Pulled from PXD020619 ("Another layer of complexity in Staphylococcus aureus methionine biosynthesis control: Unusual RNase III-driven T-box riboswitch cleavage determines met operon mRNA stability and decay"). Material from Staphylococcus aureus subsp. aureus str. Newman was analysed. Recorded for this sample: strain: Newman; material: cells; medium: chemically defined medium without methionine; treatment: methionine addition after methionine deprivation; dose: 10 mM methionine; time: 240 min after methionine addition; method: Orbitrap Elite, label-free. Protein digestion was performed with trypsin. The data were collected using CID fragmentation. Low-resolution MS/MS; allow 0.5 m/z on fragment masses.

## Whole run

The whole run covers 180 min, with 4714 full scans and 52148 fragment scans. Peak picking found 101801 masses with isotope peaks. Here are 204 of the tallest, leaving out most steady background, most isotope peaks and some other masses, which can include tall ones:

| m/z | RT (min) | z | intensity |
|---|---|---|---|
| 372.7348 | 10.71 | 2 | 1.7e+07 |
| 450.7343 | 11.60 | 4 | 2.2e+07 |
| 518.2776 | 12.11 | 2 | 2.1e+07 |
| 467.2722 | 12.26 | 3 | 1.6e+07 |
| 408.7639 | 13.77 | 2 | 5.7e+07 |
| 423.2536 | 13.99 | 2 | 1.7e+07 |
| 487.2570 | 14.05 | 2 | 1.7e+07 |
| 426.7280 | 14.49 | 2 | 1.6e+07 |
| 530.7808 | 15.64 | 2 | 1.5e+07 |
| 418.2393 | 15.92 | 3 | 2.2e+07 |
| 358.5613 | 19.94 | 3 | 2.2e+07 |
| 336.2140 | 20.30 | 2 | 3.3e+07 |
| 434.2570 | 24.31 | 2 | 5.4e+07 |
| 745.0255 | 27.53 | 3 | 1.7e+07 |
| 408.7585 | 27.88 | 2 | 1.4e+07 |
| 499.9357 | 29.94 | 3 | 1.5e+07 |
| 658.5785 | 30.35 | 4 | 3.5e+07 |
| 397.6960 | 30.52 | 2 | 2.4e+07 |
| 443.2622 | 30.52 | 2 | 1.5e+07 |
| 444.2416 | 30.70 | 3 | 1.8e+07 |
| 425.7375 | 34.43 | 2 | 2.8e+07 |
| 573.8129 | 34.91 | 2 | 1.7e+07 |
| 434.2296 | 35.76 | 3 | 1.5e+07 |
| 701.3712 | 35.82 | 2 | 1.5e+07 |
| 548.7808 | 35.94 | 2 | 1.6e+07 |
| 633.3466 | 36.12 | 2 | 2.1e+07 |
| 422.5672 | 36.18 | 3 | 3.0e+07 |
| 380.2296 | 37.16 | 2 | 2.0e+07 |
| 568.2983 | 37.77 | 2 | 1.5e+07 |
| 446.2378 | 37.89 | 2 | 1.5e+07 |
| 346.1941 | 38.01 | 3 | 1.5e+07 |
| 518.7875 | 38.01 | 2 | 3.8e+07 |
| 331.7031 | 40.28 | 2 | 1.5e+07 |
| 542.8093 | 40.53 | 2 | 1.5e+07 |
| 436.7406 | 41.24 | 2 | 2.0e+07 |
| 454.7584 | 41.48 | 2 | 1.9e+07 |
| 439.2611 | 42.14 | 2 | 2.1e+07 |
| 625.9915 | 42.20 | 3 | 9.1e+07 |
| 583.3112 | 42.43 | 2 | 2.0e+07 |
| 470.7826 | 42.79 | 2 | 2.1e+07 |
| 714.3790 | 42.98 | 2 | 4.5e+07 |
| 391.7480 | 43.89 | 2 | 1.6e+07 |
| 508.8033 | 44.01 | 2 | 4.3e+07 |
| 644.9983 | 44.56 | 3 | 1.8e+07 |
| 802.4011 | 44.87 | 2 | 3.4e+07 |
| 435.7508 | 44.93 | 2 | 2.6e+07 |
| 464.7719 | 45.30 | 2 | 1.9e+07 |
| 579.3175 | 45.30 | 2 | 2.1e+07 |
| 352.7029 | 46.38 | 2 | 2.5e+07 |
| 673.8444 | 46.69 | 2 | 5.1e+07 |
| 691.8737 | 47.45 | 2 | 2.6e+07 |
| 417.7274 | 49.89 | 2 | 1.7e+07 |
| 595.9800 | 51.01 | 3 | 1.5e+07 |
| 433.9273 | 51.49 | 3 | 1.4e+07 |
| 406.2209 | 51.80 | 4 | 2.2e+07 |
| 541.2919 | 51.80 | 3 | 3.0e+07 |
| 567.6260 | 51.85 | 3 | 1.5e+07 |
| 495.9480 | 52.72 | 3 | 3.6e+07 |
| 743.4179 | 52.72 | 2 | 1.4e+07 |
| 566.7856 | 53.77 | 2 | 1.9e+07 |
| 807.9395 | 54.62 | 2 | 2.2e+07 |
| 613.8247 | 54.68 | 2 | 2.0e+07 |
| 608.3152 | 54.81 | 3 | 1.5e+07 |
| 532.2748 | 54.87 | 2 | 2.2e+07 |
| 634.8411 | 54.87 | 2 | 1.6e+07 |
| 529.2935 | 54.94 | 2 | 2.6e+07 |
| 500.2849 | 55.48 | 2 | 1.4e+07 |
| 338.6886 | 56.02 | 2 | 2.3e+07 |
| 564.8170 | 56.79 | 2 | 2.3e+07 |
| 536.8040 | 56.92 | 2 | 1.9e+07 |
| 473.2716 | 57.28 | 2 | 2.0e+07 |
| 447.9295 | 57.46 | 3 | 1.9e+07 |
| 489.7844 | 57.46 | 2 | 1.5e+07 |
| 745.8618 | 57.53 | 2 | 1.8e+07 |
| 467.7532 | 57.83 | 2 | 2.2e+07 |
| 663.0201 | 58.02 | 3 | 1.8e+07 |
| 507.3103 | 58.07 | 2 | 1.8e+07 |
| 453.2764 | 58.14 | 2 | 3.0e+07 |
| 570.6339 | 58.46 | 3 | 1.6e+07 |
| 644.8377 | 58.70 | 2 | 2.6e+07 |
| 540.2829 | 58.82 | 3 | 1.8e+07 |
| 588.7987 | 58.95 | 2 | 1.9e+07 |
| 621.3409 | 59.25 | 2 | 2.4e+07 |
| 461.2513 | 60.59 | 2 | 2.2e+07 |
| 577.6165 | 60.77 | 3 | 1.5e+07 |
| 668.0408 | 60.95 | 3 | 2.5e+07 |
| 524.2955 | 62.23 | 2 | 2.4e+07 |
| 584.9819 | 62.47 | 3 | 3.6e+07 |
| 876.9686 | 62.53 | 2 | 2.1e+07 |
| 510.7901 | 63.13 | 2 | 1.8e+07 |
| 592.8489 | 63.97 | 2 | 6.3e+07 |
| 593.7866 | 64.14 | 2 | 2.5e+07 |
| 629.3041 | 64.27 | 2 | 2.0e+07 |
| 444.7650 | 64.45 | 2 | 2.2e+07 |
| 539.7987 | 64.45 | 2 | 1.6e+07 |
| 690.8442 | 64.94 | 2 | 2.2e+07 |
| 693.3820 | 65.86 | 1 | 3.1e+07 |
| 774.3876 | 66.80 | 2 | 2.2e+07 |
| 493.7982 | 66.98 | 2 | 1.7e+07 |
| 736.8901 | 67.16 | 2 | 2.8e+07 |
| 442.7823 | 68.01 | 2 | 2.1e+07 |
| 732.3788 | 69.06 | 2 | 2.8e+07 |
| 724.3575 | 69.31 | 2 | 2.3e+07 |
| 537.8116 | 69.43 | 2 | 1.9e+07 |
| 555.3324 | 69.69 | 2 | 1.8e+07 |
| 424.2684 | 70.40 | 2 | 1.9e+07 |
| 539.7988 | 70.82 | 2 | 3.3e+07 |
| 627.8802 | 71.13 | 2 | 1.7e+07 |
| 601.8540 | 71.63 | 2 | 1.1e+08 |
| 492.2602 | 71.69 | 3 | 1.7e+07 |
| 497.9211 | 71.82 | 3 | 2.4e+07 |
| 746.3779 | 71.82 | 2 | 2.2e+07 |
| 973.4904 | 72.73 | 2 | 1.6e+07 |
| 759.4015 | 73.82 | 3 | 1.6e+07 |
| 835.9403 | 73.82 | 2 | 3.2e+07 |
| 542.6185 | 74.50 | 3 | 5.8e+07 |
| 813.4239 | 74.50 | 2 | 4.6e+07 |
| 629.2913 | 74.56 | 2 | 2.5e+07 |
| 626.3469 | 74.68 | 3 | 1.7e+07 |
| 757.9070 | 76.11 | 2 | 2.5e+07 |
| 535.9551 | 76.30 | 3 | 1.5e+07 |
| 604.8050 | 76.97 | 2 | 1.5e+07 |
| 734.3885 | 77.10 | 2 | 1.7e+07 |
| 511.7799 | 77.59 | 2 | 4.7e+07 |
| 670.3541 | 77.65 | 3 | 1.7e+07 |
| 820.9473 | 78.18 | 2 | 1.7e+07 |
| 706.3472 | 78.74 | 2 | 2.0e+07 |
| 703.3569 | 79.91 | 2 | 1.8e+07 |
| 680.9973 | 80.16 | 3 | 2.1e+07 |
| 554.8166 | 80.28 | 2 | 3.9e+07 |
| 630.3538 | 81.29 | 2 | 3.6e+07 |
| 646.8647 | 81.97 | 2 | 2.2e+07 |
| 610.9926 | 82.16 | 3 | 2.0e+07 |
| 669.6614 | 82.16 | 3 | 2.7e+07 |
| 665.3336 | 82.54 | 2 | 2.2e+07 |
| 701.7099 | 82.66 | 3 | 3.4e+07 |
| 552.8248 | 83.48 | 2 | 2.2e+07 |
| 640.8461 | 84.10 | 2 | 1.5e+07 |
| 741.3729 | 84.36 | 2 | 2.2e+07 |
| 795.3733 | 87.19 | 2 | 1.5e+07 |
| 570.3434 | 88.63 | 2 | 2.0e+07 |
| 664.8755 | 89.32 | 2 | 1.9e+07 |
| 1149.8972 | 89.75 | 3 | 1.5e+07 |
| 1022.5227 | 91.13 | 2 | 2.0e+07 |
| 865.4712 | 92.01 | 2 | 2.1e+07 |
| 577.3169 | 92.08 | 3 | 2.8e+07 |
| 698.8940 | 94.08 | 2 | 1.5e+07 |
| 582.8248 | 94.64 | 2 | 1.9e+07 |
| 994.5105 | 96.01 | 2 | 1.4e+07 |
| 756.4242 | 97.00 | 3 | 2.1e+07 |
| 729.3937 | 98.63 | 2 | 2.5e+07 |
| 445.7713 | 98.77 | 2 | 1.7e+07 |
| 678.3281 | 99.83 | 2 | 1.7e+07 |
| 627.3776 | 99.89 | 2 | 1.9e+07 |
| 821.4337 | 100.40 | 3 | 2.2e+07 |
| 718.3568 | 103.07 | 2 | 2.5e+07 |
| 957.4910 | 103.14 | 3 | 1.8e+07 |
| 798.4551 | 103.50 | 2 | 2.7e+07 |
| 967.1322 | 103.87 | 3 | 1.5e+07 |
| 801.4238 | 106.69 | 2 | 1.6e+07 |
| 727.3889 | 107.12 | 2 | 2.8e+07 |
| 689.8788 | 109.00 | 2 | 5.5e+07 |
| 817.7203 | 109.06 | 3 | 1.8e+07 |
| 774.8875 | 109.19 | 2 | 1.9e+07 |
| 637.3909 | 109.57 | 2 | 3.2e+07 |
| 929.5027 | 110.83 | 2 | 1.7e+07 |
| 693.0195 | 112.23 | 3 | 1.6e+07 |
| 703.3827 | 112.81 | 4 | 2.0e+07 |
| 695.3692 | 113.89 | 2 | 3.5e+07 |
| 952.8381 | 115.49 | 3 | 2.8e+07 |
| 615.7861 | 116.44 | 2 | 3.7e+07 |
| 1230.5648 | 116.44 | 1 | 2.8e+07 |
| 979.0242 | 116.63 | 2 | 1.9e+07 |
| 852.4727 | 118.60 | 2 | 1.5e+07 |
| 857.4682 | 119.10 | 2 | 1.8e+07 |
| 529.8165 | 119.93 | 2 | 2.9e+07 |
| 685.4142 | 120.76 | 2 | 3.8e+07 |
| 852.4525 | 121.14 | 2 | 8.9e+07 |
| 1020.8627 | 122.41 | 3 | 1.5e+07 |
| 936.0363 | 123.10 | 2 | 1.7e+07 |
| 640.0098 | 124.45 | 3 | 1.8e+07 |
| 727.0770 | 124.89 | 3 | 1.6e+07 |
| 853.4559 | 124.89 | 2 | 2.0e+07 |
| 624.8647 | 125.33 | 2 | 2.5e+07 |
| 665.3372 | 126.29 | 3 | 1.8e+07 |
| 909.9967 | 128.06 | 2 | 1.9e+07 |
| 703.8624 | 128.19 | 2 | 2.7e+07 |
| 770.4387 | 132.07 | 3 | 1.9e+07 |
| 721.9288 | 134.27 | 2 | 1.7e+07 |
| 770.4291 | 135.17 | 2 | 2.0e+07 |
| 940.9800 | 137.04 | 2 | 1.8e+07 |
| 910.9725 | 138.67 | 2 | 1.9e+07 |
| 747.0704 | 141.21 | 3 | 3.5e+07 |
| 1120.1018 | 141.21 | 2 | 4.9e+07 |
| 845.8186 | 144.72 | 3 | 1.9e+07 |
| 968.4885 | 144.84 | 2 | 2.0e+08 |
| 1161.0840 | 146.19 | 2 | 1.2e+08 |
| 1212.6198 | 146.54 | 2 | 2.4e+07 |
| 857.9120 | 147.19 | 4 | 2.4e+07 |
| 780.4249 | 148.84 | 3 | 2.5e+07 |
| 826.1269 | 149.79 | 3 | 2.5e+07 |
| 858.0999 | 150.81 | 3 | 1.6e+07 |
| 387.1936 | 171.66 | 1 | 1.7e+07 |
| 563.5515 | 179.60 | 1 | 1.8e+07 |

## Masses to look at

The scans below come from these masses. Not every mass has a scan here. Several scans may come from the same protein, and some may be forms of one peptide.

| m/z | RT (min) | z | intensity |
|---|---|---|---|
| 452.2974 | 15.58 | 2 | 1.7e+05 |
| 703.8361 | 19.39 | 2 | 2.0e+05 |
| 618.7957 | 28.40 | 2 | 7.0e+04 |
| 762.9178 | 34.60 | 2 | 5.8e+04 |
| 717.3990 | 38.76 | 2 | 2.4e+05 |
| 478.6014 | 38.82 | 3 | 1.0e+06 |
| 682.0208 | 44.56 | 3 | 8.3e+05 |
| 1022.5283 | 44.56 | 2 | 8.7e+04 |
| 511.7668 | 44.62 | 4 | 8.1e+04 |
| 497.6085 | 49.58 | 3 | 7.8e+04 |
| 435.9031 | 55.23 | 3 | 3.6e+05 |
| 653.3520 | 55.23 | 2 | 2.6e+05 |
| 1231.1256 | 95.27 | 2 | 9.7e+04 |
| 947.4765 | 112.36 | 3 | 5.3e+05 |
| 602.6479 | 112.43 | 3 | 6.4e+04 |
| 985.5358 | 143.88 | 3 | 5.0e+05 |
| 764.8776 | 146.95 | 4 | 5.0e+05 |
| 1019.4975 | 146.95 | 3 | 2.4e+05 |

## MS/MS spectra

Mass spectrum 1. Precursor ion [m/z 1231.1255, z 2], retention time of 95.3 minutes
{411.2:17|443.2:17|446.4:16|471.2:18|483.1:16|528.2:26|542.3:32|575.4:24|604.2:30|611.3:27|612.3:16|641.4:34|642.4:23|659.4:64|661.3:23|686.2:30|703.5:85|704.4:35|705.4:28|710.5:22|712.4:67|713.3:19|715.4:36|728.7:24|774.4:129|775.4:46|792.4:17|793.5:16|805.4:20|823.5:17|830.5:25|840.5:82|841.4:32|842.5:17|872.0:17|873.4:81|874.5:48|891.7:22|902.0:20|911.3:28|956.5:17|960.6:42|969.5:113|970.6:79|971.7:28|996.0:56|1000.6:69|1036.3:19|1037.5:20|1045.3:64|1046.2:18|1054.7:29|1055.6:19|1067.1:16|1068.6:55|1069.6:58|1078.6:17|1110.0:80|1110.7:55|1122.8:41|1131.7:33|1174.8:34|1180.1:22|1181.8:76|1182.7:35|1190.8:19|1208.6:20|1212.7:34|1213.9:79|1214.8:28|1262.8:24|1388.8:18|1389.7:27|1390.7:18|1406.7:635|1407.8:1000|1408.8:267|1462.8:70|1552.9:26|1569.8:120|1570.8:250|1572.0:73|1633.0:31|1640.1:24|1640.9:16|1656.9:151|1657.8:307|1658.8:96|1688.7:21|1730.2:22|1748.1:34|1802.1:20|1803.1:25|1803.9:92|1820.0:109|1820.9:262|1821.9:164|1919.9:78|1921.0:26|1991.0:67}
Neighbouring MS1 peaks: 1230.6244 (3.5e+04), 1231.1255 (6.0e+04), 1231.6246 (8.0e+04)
Likeliest peptide: IEEVAVYSYPQLVEQ(+0.98)HEITGR
Conf.: uncertain
Competing matches: IEEVAVYSYPQ(+0.98)LVEQHEITGR - uncertain
Interpreted peaks (first sequence): 542.3 b5, 575.4 y5, 641.4 b6, 712.4 y6, 713.3 y6 iso1, 873.4 b8-H2O, 874.5 b8-H2O iso1, 960.6 y16²⁺, 1054.7 b9, 1055.6 b9 iso1, 1069.6 y9, 1262.8 b11-NH3, 1389.7 y12-H2O, 1407.8 y12, 1408.8 y12 iso1, 1552.9 y13-H2O, 1570.8 y13, 1572.0 y13 iso1, 1657.8 y14, 1658.8 y14 iso1, 1803.9 y15-NH3, 1820.9 y15, 1821.9 y15 iso1, 1919.9 y16, 1921.0 y16 iso1, 1991.0 y17

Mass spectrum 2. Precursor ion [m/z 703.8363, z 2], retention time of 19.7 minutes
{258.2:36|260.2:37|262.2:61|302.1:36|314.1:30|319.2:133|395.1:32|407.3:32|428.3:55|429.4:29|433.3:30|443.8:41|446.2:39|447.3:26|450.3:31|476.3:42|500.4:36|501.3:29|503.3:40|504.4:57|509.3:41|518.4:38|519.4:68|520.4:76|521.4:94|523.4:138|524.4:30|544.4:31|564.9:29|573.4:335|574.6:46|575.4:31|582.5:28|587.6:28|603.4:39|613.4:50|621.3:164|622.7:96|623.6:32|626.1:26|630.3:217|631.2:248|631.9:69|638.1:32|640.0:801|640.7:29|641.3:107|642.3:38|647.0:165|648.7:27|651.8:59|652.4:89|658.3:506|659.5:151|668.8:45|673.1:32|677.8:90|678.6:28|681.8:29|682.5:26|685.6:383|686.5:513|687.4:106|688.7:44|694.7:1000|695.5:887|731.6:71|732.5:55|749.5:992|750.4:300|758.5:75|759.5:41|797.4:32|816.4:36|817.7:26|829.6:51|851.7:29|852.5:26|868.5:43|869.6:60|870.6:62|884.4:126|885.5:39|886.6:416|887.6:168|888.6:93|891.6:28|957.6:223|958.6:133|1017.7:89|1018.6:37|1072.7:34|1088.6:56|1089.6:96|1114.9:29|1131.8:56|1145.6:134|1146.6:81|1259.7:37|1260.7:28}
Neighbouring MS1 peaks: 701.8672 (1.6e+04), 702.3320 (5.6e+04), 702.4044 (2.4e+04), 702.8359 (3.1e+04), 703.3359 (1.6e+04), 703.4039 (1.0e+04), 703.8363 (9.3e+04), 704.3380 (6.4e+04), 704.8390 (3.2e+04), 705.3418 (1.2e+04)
Likeliest peptide: NFGMAHPEGYRK
Conf.: secure
Interpreted peaks: 262.2 b2, 302.1 b3-NH3, 319.2 b3, 433.3 b4-NH3, 450.3 b4, 503.3 b5-H2O, 504.4 b5-NH3, 521.4 b5, 523.4 y4, 524.4 y4 iso1, 573.4 y10²⁺, 641.3 b6-NH3, 642.3 b6-NH3 iso1, 647.0 y11²⁺, 652.4 y5, 658.3 b6, 659.5 b6 iso1, 694.7 precursor-H2O²⁺, 731.6 y6-H2O, 749.5 y6, 750.4 y6 iso1, 868.5 y7-H2O, 869.6 y7-NH3, 884.4 b8, 885.5 b8 iso1, 886.6 y7, 887.6 y7 iso1, 957.6 y8, 958.6 y8 iso1, 1088.6 y9, 1145.6 y10, 1146.6 y10 iso1

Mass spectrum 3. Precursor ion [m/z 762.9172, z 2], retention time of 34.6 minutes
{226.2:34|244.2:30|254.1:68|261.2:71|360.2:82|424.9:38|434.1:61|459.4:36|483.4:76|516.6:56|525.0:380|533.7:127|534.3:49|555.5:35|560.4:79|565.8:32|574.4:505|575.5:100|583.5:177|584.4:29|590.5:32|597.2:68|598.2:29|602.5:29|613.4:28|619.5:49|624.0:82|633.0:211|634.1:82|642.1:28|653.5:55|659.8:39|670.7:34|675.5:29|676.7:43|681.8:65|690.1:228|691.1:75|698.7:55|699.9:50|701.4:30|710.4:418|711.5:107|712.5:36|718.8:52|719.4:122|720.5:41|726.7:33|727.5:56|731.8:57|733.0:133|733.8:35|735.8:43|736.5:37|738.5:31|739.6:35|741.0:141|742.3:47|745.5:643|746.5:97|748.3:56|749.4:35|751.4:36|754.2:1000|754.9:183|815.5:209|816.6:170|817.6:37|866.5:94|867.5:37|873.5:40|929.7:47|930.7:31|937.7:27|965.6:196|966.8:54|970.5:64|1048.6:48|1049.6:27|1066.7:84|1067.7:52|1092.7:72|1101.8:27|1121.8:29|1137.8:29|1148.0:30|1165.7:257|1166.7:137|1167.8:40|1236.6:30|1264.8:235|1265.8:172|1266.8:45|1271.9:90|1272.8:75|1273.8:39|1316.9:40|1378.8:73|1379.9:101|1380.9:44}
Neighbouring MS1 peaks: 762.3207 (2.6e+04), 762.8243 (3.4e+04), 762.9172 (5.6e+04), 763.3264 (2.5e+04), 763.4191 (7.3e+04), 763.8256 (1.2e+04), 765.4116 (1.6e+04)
Likeliest peptide: RPGHFDGVVTVVNK
Conf.: probable
Competing matches: RPGFHDGVVTVVNK - outside chance
Interpreted peaks (first sequence): 226.2 a2, 244.2 y2-NH3, 261.2 y2, 360.2 y3, 459.4 y4, 525.0 b10-H2O²⁺, 560.4 y5, 574.4 b11-H2O²⁺, 583.5 b11²⁺, 633.0 b12²⁺, 690.1 b13²⁺, 710.4 b6, 711.5 b6 iso1, 754.2 precursor-H2O²⁺, 815.5 y8, 866.5 b8, 867.5 b8 iso1, 965.6 b9, 966.8 b9 iso1, 1048.6 b10-H2O, 1066.7 b10, 1067.7 b10 iso1, 1165.7 b11, 1166.7 b11 iso1, 1264.8 b12, 1265.8 b12 iso1, 1271.9 y12, 1272.8 y12 iso1, 1378.8 b13

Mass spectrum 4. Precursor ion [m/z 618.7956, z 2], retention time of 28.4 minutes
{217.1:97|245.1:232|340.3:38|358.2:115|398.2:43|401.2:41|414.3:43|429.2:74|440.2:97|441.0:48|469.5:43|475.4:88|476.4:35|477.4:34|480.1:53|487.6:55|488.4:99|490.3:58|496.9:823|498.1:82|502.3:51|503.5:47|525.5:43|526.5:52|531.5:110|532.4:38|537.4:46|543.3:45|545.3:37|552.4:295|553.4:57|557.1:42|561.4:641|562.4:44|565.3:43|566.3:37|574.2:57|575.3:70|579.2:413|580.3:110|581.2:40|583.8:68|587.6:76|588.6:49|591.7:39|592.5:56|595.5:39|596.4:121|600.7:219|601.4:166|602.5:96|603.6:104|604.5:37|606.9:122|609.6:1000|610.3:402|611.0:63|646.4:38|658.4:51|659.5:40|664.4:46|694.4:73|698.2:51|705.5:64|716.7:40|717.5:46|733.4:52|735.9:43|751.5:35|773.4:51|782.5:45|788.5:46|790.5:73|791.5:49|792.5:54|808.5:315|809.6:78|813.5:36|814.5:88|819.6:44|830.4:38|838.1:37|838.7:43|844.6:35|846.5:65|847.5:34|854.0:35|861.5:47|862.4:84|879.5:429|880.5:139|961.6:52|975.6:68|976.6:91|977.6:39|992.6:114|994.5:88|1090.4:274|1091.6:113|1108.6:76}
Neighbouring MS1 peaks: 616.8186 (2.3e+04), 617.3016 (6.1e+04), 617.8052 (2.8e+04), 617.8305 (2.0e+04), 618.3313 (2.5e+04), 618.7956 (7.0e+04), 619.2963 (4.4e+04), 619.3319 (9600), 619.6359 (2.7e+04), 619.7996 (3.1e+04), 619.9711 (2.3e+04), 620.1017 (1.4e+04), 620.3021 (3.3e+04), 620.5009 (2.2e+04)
Likeliest peptide: DEIANDRFEK
Conf.: secure
Interpreted peaks: 217.1 a2, 245.1 b2, 358.2 b3, 401.2 a4, 429.2 b4, 440.2 y7²⁺, 496.9 y8²⁺, 543.3 b5, 552.4 y9-H2O²⁺, 561.4 y9²⁺, 579.2 y4, 580.3 y4 iso1, 609.6 precursor-H2O²⁺, 658.4 b6, 694.4 y5, 808.5 y6, 809.6 y6 iso1, 814.5 b7, 861.5 y7-H2O, 862.4 y7-NH3, 879.5 y7, 880.5 y7 iso1, 992.6 y8, 1090.4 b9, 1091.6 b9 iso1

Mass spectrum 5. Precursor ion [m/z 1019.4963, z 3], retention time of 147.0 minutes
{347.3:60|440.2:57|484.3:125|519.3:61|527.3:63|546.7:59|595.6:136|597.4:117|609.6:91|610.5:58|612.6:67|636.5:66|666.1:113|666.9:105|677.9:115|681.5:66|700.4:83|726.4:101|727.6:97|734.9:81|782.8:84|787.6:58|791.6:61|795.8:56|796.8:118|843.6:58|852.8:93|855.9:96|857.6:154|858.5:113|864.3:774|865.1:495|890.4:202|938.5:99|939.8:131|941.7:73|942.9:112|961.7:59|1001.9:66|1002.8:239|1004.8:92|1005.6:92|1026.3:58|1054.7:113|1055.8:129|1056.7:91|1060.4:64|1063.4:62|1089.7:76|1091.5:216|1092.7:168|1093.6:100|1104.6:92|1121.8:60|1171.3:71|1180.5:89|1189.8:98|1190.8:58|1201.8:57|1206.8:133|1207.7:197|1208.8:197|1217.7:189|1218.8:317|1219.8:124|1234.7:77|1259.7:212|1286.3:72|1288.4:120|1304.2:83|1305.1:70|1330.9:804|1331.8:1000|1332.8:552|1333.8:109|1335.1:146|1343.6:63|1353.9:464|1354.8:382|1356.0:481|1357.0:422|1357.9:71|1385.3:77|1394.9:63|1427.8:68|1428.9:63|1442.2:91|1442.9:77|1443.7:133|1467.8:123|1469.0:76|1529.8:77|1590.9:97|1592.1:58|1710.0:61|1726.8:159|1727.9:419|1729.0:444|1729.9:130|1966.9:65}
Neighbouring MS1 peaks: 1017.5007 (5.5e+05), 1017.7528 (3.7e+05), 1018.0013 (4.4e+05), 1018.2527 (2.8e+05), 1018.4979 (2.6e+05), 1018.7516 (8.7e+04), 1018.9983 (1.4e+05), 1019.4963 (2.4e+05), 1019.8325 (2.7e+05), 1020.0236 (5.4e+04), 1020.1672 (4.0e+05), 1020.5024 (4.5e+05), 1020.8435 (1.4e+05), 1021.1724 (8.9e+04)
Likeliest peptide: LQERPTTLDYIPYIFDSFMELHGDR
Conf.: secure
Interpreted peaks: 347.3 y3, 484.3 y4, 527.3 b4, 546.7 y9²⁺, 597.4 y5, 609.6 b10²⁺, 666.1 b11²⁺, 726.4 y6, 843.6 b14-H2O²⁺, 852.8 b14²⁺, 857.6 y7, 864.3 y14²⁺, 939.8 b8, 1004.8 y8, 1054.7 b9, 1091.5 y9, 1189.8 a10 or y10-NH3, 1206.8 y10, 1217.7 b10, 1330.9 b11, 1353.9 y11, 1354.8 y11 iso1, 1356.0 b22²⁺, 1427.8 b12, 1428.9 b12 iso1, 1442.2 b24²⁺, 1590.9 b13, 1592.1 b13 iso1, 1710.0 y14-NH3, 1726.8 y14

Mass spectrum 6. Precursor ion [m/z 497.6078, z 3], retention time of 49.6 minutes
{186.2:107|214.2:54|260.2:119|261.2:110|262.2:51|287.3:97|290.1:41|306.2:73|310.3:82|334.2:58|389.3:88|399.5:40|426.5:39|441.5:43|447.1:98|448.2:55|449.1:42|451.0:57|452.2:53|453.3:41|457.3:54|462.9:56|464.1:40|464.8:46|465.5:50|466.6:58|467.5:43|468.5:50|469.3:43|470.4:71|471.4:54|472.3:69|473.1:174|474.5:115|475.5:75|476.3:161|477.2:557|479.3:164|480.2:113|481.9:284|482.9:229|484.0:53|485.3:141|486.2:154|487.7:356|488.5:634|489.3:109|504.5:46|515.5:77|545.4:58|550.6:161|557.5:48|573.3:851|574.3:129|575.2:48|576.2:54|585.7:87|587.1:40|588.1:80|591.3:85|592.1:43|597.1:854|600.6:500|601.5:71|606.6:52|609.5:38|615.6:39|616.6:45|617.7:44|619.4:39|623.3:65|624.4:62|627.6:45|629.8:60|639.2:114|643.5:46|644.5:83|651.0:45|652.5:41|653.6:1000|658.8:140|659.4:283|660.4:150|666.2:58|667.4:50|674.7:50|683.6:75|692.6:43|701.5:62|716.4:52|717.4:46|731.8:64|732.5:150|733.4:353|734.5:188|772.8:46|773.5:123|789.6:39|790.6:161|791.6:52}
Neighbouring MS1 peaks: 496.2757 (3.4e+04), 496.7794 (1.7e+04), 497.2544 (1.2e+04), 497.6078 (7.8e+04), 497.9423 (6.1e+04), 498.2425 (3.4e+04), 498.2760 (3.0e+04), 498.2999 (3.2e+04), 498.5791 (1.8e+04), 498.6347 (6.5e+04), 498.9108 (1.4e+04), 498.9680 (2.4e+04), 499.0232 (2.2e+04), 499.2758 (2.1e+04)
Likeliest peptide: K(+57.02)IYTNLKPWDR
Conf.: uncertain
Competing matches: (+57.02)-KIYTNLKPWDR - uncertain
Interpreted peaks (first sequence): 287.3 y4²⁺, 290.1 y2, 310.3 y7³⁺, 476.3 y3, 573.3 y4, 574.3 y4 iso1, 597.1 y9²⁺, 653.6 y10²⁺, 658.8 b10²⁺, 701.5 y5, 790.6 b6, 791.6 b6 iso1

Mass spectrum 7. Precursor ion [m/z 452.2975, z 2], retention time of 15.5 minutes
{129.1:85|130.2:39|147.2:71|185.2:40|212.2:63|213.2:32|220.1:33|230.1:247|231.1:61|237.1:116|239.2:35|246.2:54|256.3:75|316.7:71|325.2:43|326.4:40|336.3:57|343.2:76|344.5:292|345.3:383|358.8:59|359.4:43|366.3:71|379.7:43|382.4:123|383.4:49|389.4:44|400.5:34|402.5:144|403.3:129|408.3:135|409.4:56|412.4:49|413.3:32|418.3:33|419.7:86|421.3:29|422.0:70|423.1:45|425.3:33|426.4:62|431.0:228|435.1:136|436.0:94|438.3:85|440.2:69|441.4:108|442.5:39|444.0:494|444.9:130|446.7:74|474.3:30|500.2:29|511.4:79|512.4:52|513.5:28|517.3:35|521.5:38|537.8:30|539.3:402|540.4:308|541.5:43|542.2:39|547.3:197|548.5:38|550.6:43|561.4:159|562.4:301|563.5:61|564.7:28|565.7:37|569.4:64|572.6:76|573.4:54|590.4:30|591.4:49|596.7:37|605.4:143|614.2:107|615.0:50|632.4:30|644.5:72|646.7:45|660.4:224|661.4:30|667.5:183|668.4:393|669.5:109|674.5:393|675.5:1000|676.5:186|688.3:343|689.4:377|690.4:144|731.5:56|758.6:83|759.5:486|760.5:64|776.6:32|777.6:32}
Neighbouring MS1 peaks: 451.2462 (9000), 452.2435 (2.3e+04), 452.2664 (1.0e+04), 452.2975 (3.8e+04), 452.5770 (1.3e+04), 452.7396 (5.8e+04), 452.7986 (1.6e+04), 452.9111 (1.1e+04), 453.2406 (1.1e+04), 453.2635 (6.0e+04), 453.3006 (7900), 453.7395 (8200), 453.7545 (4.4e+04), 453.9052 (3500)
Likeliest peptide: unassigned

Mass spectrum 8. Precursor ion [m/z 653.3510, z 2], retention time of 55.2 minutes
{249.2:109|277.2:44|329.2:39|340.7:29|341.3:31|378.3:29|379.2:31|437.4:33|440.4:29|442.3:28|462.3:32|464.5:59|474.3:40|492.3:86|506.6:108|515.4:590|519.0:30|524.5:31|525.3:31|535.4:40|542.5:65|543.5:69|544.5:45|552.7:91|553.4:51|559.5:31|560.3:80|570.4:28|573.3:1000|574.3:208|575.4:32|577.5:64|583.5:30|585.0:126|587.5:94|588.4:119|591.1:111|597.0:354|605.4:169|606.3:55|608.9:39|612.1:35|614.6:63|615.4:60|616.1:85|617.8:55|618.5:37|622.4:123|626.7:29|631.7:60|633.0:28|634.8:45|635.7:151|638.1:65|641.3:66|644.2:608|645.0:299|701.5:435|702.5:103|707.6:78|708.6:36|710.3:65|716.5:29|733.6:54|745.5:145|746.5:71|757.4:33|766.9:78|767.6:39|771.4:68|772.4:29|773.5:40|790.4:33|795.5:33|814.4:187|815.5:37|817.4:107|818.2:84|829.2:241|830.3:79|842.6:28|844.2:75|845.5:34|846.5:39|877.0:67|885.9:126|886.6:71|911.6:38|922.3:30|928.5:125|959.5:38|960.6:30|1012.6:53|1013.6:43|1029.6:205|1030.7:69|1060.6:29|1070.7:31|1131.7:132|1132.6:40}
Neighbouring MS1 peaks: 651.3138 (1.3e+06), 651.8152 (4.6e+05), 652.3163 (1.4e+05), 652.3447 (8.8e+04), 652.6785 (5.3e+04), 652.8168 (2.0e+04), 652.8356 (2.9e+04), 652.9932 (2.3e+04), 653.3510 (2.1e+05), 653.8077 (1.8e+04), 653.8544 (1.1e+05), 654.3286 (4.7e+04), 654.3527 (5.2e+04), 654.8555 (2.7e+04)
Likeliest peptide: IYTNLKPWDR
Conf.: secure
Interpreted peaks: 249.2 a2, 277.2 b2, 378.3 b3, 474.3 b4-H2O, 492.3 b4, 515.4 y8²⁺, 573.3 y4, 574.3 y4 iso1, 597.0 y9²⁺, 605.4 b5, 606.3 b5 iso1, 644.2 precursor-H2O²⁺, 701.5 y5, 702.5 y5 iso1, 716.5 b6-NH3, 733.6 b6, 814.4 y6, 815.5 y6 iso1, 928.5 y7, 1029.6 y8, 1030.7 y8 iso1, 1131.7 b9, 1132.6 b9 iso1

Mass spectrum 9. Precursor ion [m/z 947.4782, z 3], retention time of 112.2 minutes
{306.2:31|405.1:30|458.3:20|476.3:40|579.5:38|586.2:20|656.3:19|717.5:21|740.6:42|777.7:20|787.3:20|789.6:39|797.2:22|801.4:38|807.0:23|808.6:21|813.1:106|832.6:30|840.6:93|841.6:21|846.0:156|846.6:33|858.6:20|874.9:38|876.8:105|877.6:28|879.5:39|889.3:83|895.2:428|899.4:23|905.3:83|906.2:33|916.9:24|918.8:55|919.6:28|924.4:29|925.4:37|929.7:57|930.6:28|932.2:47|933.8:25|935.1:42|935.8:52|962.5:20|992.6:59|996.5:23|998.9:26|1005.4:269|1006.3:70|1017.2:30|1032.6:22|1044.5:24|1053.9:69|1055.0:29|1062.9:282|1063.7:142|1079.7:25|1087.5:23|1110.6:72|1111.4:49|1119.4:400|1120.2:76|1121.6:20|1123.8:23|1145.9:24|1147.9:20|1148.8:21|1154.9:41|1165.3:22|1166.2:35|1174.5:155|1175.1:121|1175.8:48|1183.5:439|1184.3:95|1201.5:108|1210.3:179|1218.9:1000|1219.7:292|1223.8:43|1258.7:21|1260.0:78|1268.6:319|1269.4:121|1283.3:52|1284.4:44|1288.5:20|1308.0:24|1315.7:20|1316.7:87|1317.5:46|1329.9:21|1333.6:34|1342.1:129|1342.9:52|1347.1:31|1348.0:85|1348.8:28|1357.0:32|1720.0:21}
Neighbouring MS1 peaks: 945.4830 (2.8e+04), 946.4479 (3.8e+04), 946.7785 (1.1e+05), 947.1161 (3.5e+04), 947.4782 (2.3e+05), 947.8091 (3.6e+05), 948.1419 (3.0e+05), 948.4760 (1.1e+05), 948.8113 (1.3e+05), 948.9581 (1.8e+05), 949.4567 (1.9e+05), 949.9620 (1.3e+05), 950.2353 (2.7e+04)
Relative to scan 4, the neutral mass is about 1603.84 Da heavier. Recurring here: that scan's y4, y6, y7 and y8.
Likeliest peptide: SAFVAQLDSLESLSRDEIANDRFEK
Conf.: secure
Interpreted peaks: 306.2 b3, 458.3 b5-H2O, 476.3 b5, 579.5 y4, 717.5 b7, 808.6 y6, 813.1 y21³⁺, 840.6 y14²⁺, 846.0 y22³⁺, 879.5 y7, 895.2 y23³⁺, 905.3 y15²⁺, 992.6 y8, 1005.4 y17²⁺, 1017.2 b19²⁺, 1032.6 b10, 1062.9 y18²⁺, 1119.4 y19²⁺, 1121.6 y9, 1174.5 y20-H2O²⁺ or y20-NH3²⁺, 1183.5 y20²⁺, 1218.9 y21²⁺, 1268.6 y22²⁺, 1283.3 b23²⁺, 1342.1 y23²⁺, 1348.0 b24²⁺, 1720.0 b16

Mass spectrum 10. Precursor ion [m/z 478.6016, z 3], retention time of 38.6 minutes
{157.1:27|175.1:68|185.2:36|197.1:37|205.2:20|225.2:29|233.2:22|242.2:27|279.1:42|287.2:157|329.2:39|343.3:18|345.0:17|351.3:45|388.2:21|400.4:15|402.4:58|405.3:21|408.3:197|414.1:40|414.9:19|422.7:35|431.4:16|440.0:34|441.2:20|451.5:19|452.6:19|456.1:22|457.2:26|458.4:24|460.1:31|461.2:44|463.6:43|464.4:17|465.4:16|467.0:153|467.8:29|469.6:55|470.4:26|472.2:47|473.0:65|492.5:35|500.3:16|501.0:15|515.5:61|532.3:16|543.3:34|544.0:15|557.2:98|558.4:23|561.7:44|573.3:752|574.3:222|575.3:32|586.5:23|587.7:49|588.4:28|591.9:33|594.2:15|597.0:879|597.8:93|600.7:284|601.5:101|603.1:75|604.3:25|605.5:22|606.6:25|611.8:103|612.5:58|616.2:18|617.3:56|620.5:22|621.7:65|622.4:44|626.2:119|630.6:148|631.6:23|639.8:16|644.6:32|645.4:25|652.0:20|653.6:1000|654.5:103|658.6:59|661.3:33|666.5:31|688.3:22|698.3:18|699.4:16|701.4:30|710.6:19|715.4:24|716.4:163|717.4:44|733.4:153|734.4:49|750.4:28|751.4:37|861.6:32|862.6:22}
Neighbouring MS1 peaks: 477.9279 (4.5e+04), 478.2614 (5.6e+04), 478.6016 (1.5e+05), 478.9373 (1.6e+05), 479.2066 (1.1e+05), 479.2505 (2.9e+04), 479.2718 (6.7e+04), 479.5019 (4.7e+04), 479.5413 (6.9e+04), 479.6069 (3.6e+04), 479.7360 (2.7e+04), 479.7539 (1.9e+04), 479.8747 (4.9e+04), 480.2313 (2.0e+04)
Against scan 8, this peptide measures about 128.10 Da heavier. Recurring here: scan 8's y4, y5 and y9²⁺. Moved by the same mass: that scan's b2 to 405.3 (b3 here), b4 to 620.5 (b5 here), b5 to 733.4 (b6 here), b6 to 861.6 (b7 here).
Likeliest peptide: KIYTNLKPWDR
Conf.: secure
Interpreted peaks: 175.1 y1, 242.2 b2, 287.2 y4²⁺, 405.3 b3, 573.3 y4, 574.3 y4 iso1, 597.0 y9²⁺, 620.5 b5, 630.6 b10²⁺, 653.6 y10²⁺, 701.4 y5, 716.4 b6-NH3, 717.4 b6-NH3 iso1, 733.4 b6, 734.4 b6 iso1, 861.6 b7, 862.6 b7 iso1

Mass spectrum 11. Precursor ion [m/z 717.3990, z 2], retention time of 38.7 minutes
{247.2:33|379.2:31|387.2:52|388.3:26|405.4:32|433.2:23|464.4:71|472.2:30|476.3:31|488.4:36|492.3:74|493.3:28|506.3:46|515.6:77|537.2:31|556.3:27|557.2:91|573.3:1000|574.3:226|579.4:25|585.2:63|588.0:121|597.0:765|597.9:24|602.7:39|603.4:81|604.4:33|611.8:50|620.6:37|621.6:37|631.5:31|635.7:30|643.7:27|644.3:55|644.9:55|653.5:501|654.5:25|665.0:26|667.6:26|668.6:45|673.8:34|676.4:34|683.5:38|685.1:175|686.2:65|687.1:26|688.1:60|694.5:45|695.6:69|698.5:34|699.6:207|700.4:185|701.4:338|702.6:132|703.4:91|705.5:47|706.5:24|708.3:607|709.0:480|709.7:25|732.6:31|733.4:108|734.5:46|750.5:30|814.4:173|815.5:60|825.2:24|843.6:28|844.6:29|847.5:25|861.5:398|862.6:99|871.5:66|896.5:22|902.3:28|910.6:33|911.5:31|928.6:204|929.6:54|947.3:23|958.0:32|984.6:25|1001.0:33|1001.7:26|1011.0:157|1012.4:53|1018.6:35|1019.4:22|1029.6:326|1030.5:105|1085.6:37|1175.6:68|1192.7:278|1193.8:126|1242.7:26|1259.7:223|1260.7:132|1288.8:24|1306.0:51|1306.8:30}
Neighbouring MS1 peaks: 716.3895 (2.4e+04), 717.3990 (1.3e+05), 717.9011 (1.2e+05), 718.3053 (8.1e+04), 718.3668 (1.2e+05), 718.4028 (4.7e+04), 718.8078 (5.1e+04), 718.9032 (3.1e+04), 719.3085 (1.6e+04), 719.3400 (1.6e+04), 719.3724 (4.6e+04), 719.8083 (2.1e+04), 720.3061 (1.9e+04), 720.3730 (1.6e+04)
The same neutral mass as scan 10, at another charge and at about the same time. The peaks in common include that scan's b3, b6, b7, y4, y5, y9²⁺ and y10²⁺.
Likeliest peptide: KIYTNLKPWDR
Conf.: secure
Interpreted peaks: 387.2 b3-H2O, 405.4 b3, 476.3 y3, 506.3 b4, 556.3 y4-NH3, 573.3 y4, 574.3 y4 iso1, 588.0 y9-H2O²⁺, 597.0 y9²⁺, 603.4 b5-NH3, 604.4 b5-NH3 iso1, 653.5 y10²⁺, 683.5 y5-H2O, 701.4 y5, 702.6 y5 iso1, 705.5 a6, 708.3 precursor-H2O²⁺, 733.4 b6, 734.5 b6 iso1, 814.4 y6, 815.5 y6 iso1, 843.6 b7-H2O, 861.5 b7, 862.6 b7 iso1, 928.6 y7, 929.6 y7 iso1, 1029.6 y8, 1030.5 y8 iso1, 1175.6 y9-NH3, 1192.7 y9, 1193.8 y9 iso1, 1242.7 b10-NH3, 1259.7 b10, 1260.7 b10 iso1

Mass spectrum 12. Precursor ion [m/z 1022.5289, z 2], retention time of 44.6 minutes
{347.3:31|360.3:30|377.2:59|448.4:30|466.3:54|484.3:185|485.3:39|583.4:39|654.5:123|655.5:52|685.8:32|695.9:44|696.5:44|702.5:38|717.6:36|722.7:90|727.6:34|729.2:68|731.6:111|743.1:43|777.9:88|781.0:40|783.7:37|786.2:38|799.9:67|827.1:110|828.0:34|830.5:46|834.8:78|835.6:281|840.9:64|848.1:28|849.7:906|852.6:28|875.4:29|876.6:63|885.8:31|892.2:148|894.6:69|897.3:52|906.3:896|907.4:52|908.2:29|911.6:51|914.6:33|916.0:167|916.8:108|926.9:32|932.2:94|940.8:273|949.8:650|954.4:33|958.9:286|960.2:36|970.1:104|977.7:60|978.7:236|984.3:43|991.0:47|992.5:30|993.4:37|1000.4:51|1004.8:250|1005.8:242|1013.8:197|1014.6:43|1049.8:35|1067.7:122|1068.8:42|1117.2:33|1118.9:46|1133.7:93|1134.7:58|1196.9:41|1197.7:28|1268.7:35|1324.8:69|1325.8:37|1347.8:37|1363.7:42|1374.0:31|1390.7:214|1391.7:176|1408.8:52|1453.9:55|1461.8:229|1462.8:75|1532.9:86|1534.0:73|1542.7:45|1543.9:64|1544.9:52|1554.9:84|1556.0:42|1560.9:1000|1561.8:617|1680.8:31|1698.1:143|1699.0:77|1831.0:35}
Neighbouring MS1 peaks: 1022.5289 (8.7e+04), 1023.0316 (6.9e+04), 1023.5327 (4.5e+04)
Likeliest peptide: NVYLTEQERQEAVHLSK
Conf.: secure
Interpreted peaks: 347.3 y3, 360.3 b3-NH3, 377.2 b3, 466.3 y4-H2O, 484.3 y4, 485.3 y4 iso1, 583.4 y5, 654.5 y6, 655.5 y6 iso1, 702.5 b6-H2O, 731.6 b12²⁺, 777.9 y13²⁺, 830.5 b7-H2O, 849.7 b14²⁺, 894.6 y8-NH3, 906.3 b15²⁺, 911.6 y8, 916.0 y15²⁺, 949.8 b16²⁺, 1013.8 precursor-H2O²⁺, 1067.7 y9, 1068.8 y9 iso1, 1133.7 b9, 1134.7 b9 iso1, 1324.8 y11, 1325.8 y11 iso1, 1390.7 b11, 1391.7 b11 iso1, 1453.9 y12, 1461.8 b12, 1462.8 b12 iso1, 1532.9 a13, 1542.7 b13-H2O, 1554.9 y13, 1556.0 y13 iso1, 1560.9 b13, 1561.8 b13 iso1, 1680.8 b14-NH3, 1698.1 b14, 1699.0 b14 iso1, 1831.0 y15

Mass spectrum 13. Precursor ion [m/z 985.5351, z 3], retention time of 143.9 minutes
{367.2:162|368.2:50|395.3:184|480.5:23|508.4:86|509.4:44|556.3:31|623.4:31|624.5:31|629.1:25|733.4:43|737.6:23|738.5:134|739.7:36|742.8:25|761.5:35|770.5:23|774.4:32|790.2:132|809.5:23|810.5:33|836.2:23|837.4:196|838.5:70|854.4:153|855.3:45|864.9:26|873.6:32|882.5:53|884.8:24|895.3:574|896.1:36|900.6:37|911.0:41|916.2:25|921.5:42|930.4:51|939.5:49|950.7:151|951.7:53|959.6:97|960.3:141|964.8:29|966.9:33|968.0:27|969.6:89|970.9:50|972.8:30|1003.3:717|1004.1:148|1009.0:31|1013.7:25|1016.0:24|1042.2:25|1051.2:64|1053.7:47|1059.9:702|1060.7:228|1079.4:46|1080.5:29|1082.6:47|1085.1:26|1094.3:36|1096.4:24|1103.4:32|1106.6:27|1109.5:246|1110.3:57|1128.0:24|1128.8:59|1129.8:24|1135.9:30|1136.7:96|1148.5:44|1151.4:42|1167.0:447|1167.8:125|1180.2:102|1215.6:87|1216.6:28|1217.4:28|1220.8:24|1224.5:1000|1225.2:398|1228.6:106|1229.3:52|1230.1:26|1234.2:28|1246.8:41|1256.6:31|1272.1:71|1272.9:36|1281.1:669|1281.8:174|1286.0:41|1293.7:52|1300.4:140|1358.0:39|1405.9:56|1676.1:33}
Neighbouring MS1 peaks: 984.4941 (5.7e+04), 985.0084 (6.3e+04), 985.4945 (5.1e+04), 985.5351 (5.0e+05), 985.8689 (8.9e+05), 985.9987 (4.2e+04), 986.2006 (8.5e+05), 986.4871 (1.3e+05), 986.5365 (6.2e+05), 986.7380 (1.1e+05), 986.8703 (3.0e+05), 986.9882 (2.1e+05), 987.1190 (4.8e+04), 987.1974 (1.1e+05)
Likeliest peptide: (-17.03)-QLGIIDDVISEPLGGAHKDIEQQALAIK
Conf.: secure
Interpreted peaks: 367.2 a4, 395.3 b4, 508.4 b5, 623.4 b6, 738.5 b7, 739.7 b7 iso1, 761.5 y14²⁺, 790.2 y15²⁺, 837.4 b8, 838.5 b8 iso1, 854.4 y24³⁺, 895.3 y17²⁺, 900.6 y8, 950.7 b9, 951.7 b9 iso1, 959.6 y18²⁺, 1003.3 y19²⁺, 1013.7 y9, 1059.9 y20²⁺, 1109.5 y21²⁺, 1128.8 y10, 1129.8 y10 iso1, 1167.0 y22²⁺, 1215.6 y23-H2O²⁺ or y23-NH3²⁺, 1220.8 b23²⁺, 1224.5 y23²⁺, 1246.8 b12-NH3, 1281.1 y24²⁺

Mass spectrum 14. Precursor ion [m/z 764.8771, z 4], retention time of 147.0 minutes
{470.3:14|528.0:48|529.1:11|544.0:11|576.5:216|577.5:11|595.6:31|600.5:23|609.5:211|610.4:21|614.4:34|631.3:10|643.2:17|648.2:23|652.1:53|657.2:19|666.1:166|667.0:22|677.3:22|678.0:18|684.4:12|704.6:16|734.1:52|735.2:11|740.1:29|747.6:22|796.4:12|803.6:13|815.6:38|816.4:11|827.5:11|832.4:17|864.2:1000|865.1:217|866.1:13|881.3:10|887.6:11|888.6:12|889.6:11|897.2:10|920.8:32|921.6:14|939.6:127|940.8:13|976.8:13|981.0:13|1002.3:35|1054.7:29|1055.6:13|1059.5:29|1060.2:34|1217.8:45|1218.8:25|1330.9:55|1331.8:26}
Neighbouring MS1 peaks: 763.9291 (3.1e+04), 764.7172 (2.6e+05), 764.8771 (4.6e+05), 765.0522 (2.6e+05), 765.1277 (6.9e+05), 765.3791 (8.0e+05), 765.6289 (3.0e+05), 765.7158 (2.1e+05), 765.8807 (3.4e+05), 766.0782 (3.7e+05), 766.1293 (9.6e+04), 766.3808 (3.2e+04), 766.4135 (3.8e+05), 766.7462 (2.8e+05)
The same neutral mass as scan 5, in a different charge state and at about the same time. Recurring here: that scan's b8, b9, b10, b10²⁺, b11, b11²⁺ and y14²⁺.
Likeliest peptide: LQERPTTLDYIPYIFDSFMELHGDR
Conf.: probable
Interpreted peaks: 528.0 b9²⁺, 576.5 y14³⁺, 609.5 b10²⁺, 666.1 b11²⁺, 677.3 y11²⁺, 734.1 y12²⁺, 815.6 y13²⁺, 864.2 y14²⁺, 920.8 y15²⁺, 939.6 b8, 940.8 b8 iso1, 1002.3 y16²⁺, 1054.7 b9, 1055.6 b9 iso1, 1059.5 y17²⁺, 1217.8 b10, 1218.8 b10 iso1, 1330.9 b11, 1331.8 b11 iso1

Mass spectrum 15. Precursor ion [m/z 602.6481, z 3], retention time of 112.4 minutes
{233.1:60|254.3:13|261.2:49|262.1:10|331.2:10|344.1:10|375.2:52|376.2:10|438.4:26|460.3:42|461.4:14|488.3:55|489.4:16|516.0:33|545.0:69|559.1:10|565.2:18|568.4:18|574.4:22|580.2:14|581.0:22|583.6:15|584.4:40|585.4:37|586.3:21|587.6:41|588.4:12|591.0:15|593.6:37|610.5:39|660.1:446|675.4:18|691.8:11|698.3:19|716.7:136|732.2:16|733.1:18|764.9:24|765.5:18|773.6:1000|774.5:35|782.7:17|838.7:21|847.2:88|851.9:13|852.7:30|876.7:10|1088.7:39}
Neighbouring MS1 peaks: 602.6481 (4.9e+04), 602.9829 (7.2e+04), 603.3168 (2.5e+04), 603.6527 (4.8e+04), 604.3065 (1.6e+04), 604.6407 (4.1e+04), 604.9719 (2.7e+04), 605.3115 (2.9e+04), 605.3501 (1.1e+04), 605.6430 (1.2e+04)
Likeliest peptide: LFNIVMPDYAYFGKK
Conf.: secure
Interpreted peaks: 233.1 a2, 261.2 b2, 375.2 b3, 376.2 b3 iso1, 460.3 a4, 488.3 b4, 489.4 b4 iso1, 516.0 y13³⁺, 545.0 y9²⁺, 610.5 y10²⁺, 660.1 y11²⁺, 716.7 y12²⁺, 773.6 y13²⁺, 847.2 y14²⁺

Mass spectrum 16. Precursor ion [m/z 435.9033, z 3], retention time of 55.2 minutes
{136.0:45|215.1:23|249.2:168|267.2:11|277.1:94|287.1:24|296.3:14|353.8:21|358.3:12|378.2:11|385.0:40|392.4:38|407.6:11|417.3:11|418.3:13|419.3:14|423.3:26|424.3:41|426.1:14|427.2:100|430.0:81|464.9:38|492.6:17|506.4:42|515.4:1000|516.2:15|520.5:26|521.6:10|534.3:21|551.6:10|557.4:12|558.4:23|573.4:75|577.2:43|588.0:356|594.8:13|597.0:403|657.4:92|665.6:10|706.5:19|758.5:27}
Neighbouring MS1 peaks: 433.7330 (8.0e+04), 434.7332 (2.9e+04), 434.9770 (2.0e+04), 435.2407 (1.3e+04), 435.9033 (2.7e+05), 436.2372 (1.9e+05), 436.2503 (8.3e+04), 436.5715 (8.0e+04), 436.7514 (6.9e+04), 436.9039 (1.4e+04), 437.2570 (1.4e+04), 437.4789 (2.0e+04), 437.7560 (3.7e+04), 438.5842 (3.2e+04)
The same neutral mass as scan 8, at another charge and at about the same time. Recurring here: scan 8's b2, y4, y8²⁺ and y9²⁺.
Likeliest peptide: IYTNLKPWDR
Conf.: secure
Interpreted peaks: 136.0 imm(Y), 249.2 a2, 277.1 b2, 287.1 y4²⁺, 430.0 precursor-H2O³⁺, 464.9 y7²⁺, 506.4 y8-H2O²⁺, 515.4 y8²⁺, 573.4 y4, 588.0 y9-H2O²⁺, 597.0 y9²⁺

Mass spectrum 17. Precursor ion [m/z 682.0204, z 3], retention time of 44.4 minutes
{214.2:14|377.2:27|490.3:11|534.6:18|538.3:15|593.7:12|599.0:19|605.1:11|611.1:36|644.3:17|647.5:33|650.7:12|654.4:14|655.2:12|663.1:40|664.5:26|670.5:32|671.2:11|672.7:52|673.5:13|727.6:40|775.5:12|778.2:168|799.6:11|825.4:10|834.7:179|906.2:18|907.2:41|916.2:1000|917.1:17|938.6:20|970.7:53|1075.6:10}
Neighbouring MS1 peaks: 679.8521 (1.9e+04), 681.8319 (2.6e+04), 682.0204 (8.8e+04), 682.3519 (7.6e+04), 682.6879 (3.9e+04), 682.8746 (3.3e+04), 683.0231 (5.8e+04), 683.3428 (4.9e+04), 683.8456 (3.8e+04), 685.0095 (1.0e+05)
Same neutral mass as scan 12, at another charge and at about the same time. Shared peaks include that scan's b3, y13²⁺ and y15²⁺.
Likeliest peptide: NVYLTEQERQEAVHLSK
Conf.: secure
Interpreted peaks: 377.2 b3, 611.1 y15³⁺, 663.1 y11²⁺, 727.6 y12²⁺, 778.2 y13²⁺, 834.7 y14²⁺, 907.2 y15-H2O²⁺, 916.2 y15²⁺

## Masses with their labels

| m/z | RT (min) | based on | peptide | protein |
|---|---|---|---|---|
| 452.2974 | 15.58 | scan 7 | unassigned | - |
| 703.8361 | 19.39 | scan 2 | NFGMAHPEGYRK | accA |
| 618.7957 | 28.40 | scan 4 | DEIANDRFEK | accA |
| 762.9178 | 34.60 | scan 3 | RPGHFDGVVTVVNK | panC |
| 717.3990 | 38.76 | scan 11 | KIYTNLKPWDR | accA |
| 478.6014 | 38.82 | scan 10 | KIYTNLKPWDR | accA |
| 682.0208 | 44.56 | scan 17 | NVYLTEQERQEAVHLSK | panC |
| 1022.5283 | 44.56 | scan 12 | NVYLTEQERQEAVHLSK | panC |
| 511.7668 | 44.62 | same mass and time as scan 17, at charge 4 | NVYLTEQERQEAVHLSK | panC |
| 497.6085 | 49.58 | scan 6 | K(+57.02)IYTNLKPWDR (site uncertain) | accA |
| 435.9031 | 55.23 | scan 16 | IYTNLKPWDR | accA |
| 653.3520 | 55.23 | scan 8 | IYTNLKPWDR | accA |
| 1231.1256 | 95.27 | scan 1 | IEEVAVYSYPQLVEQ(+0.98)HEITGR (uncertain) | panC |
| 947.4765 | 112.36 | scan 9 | SAFVAQLDSLESLSRDEIANDRFEK | accA |
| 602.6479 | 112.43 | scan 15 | LFNIVMPDYAYFGKK | panC |
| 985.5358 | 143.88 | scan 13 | (-17.03)-QLGIIDDVISEPLGGAHKDIEQQALAIK | accA |
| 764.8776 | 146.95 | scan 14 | LQERPTTLDYIPYIFDSFMELHGDR | accA |
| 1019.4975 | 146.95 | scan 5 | LQERPTTLDYIPYIFDSFMELHGDR | accA |

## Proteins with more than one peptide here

- Scans 1, 3, 12, 15 and 17: 4 peptides of Pantothenate synthetase (panC, A6QK85). These scans cover residues 122-150, 189-205 and 240-260 of its 283 residues.
- Scans 2, 4, 5, 6, 8, 9, 10, 11, 13, 14 and 16: 7 peptides of Acetyl-coenzyme A carboxylase carboxyl transferase subunit alpha (accA, A6QHN4). These scans cover residues 46-56, 62-86, 124-135 and 253-305 of its 314 residues.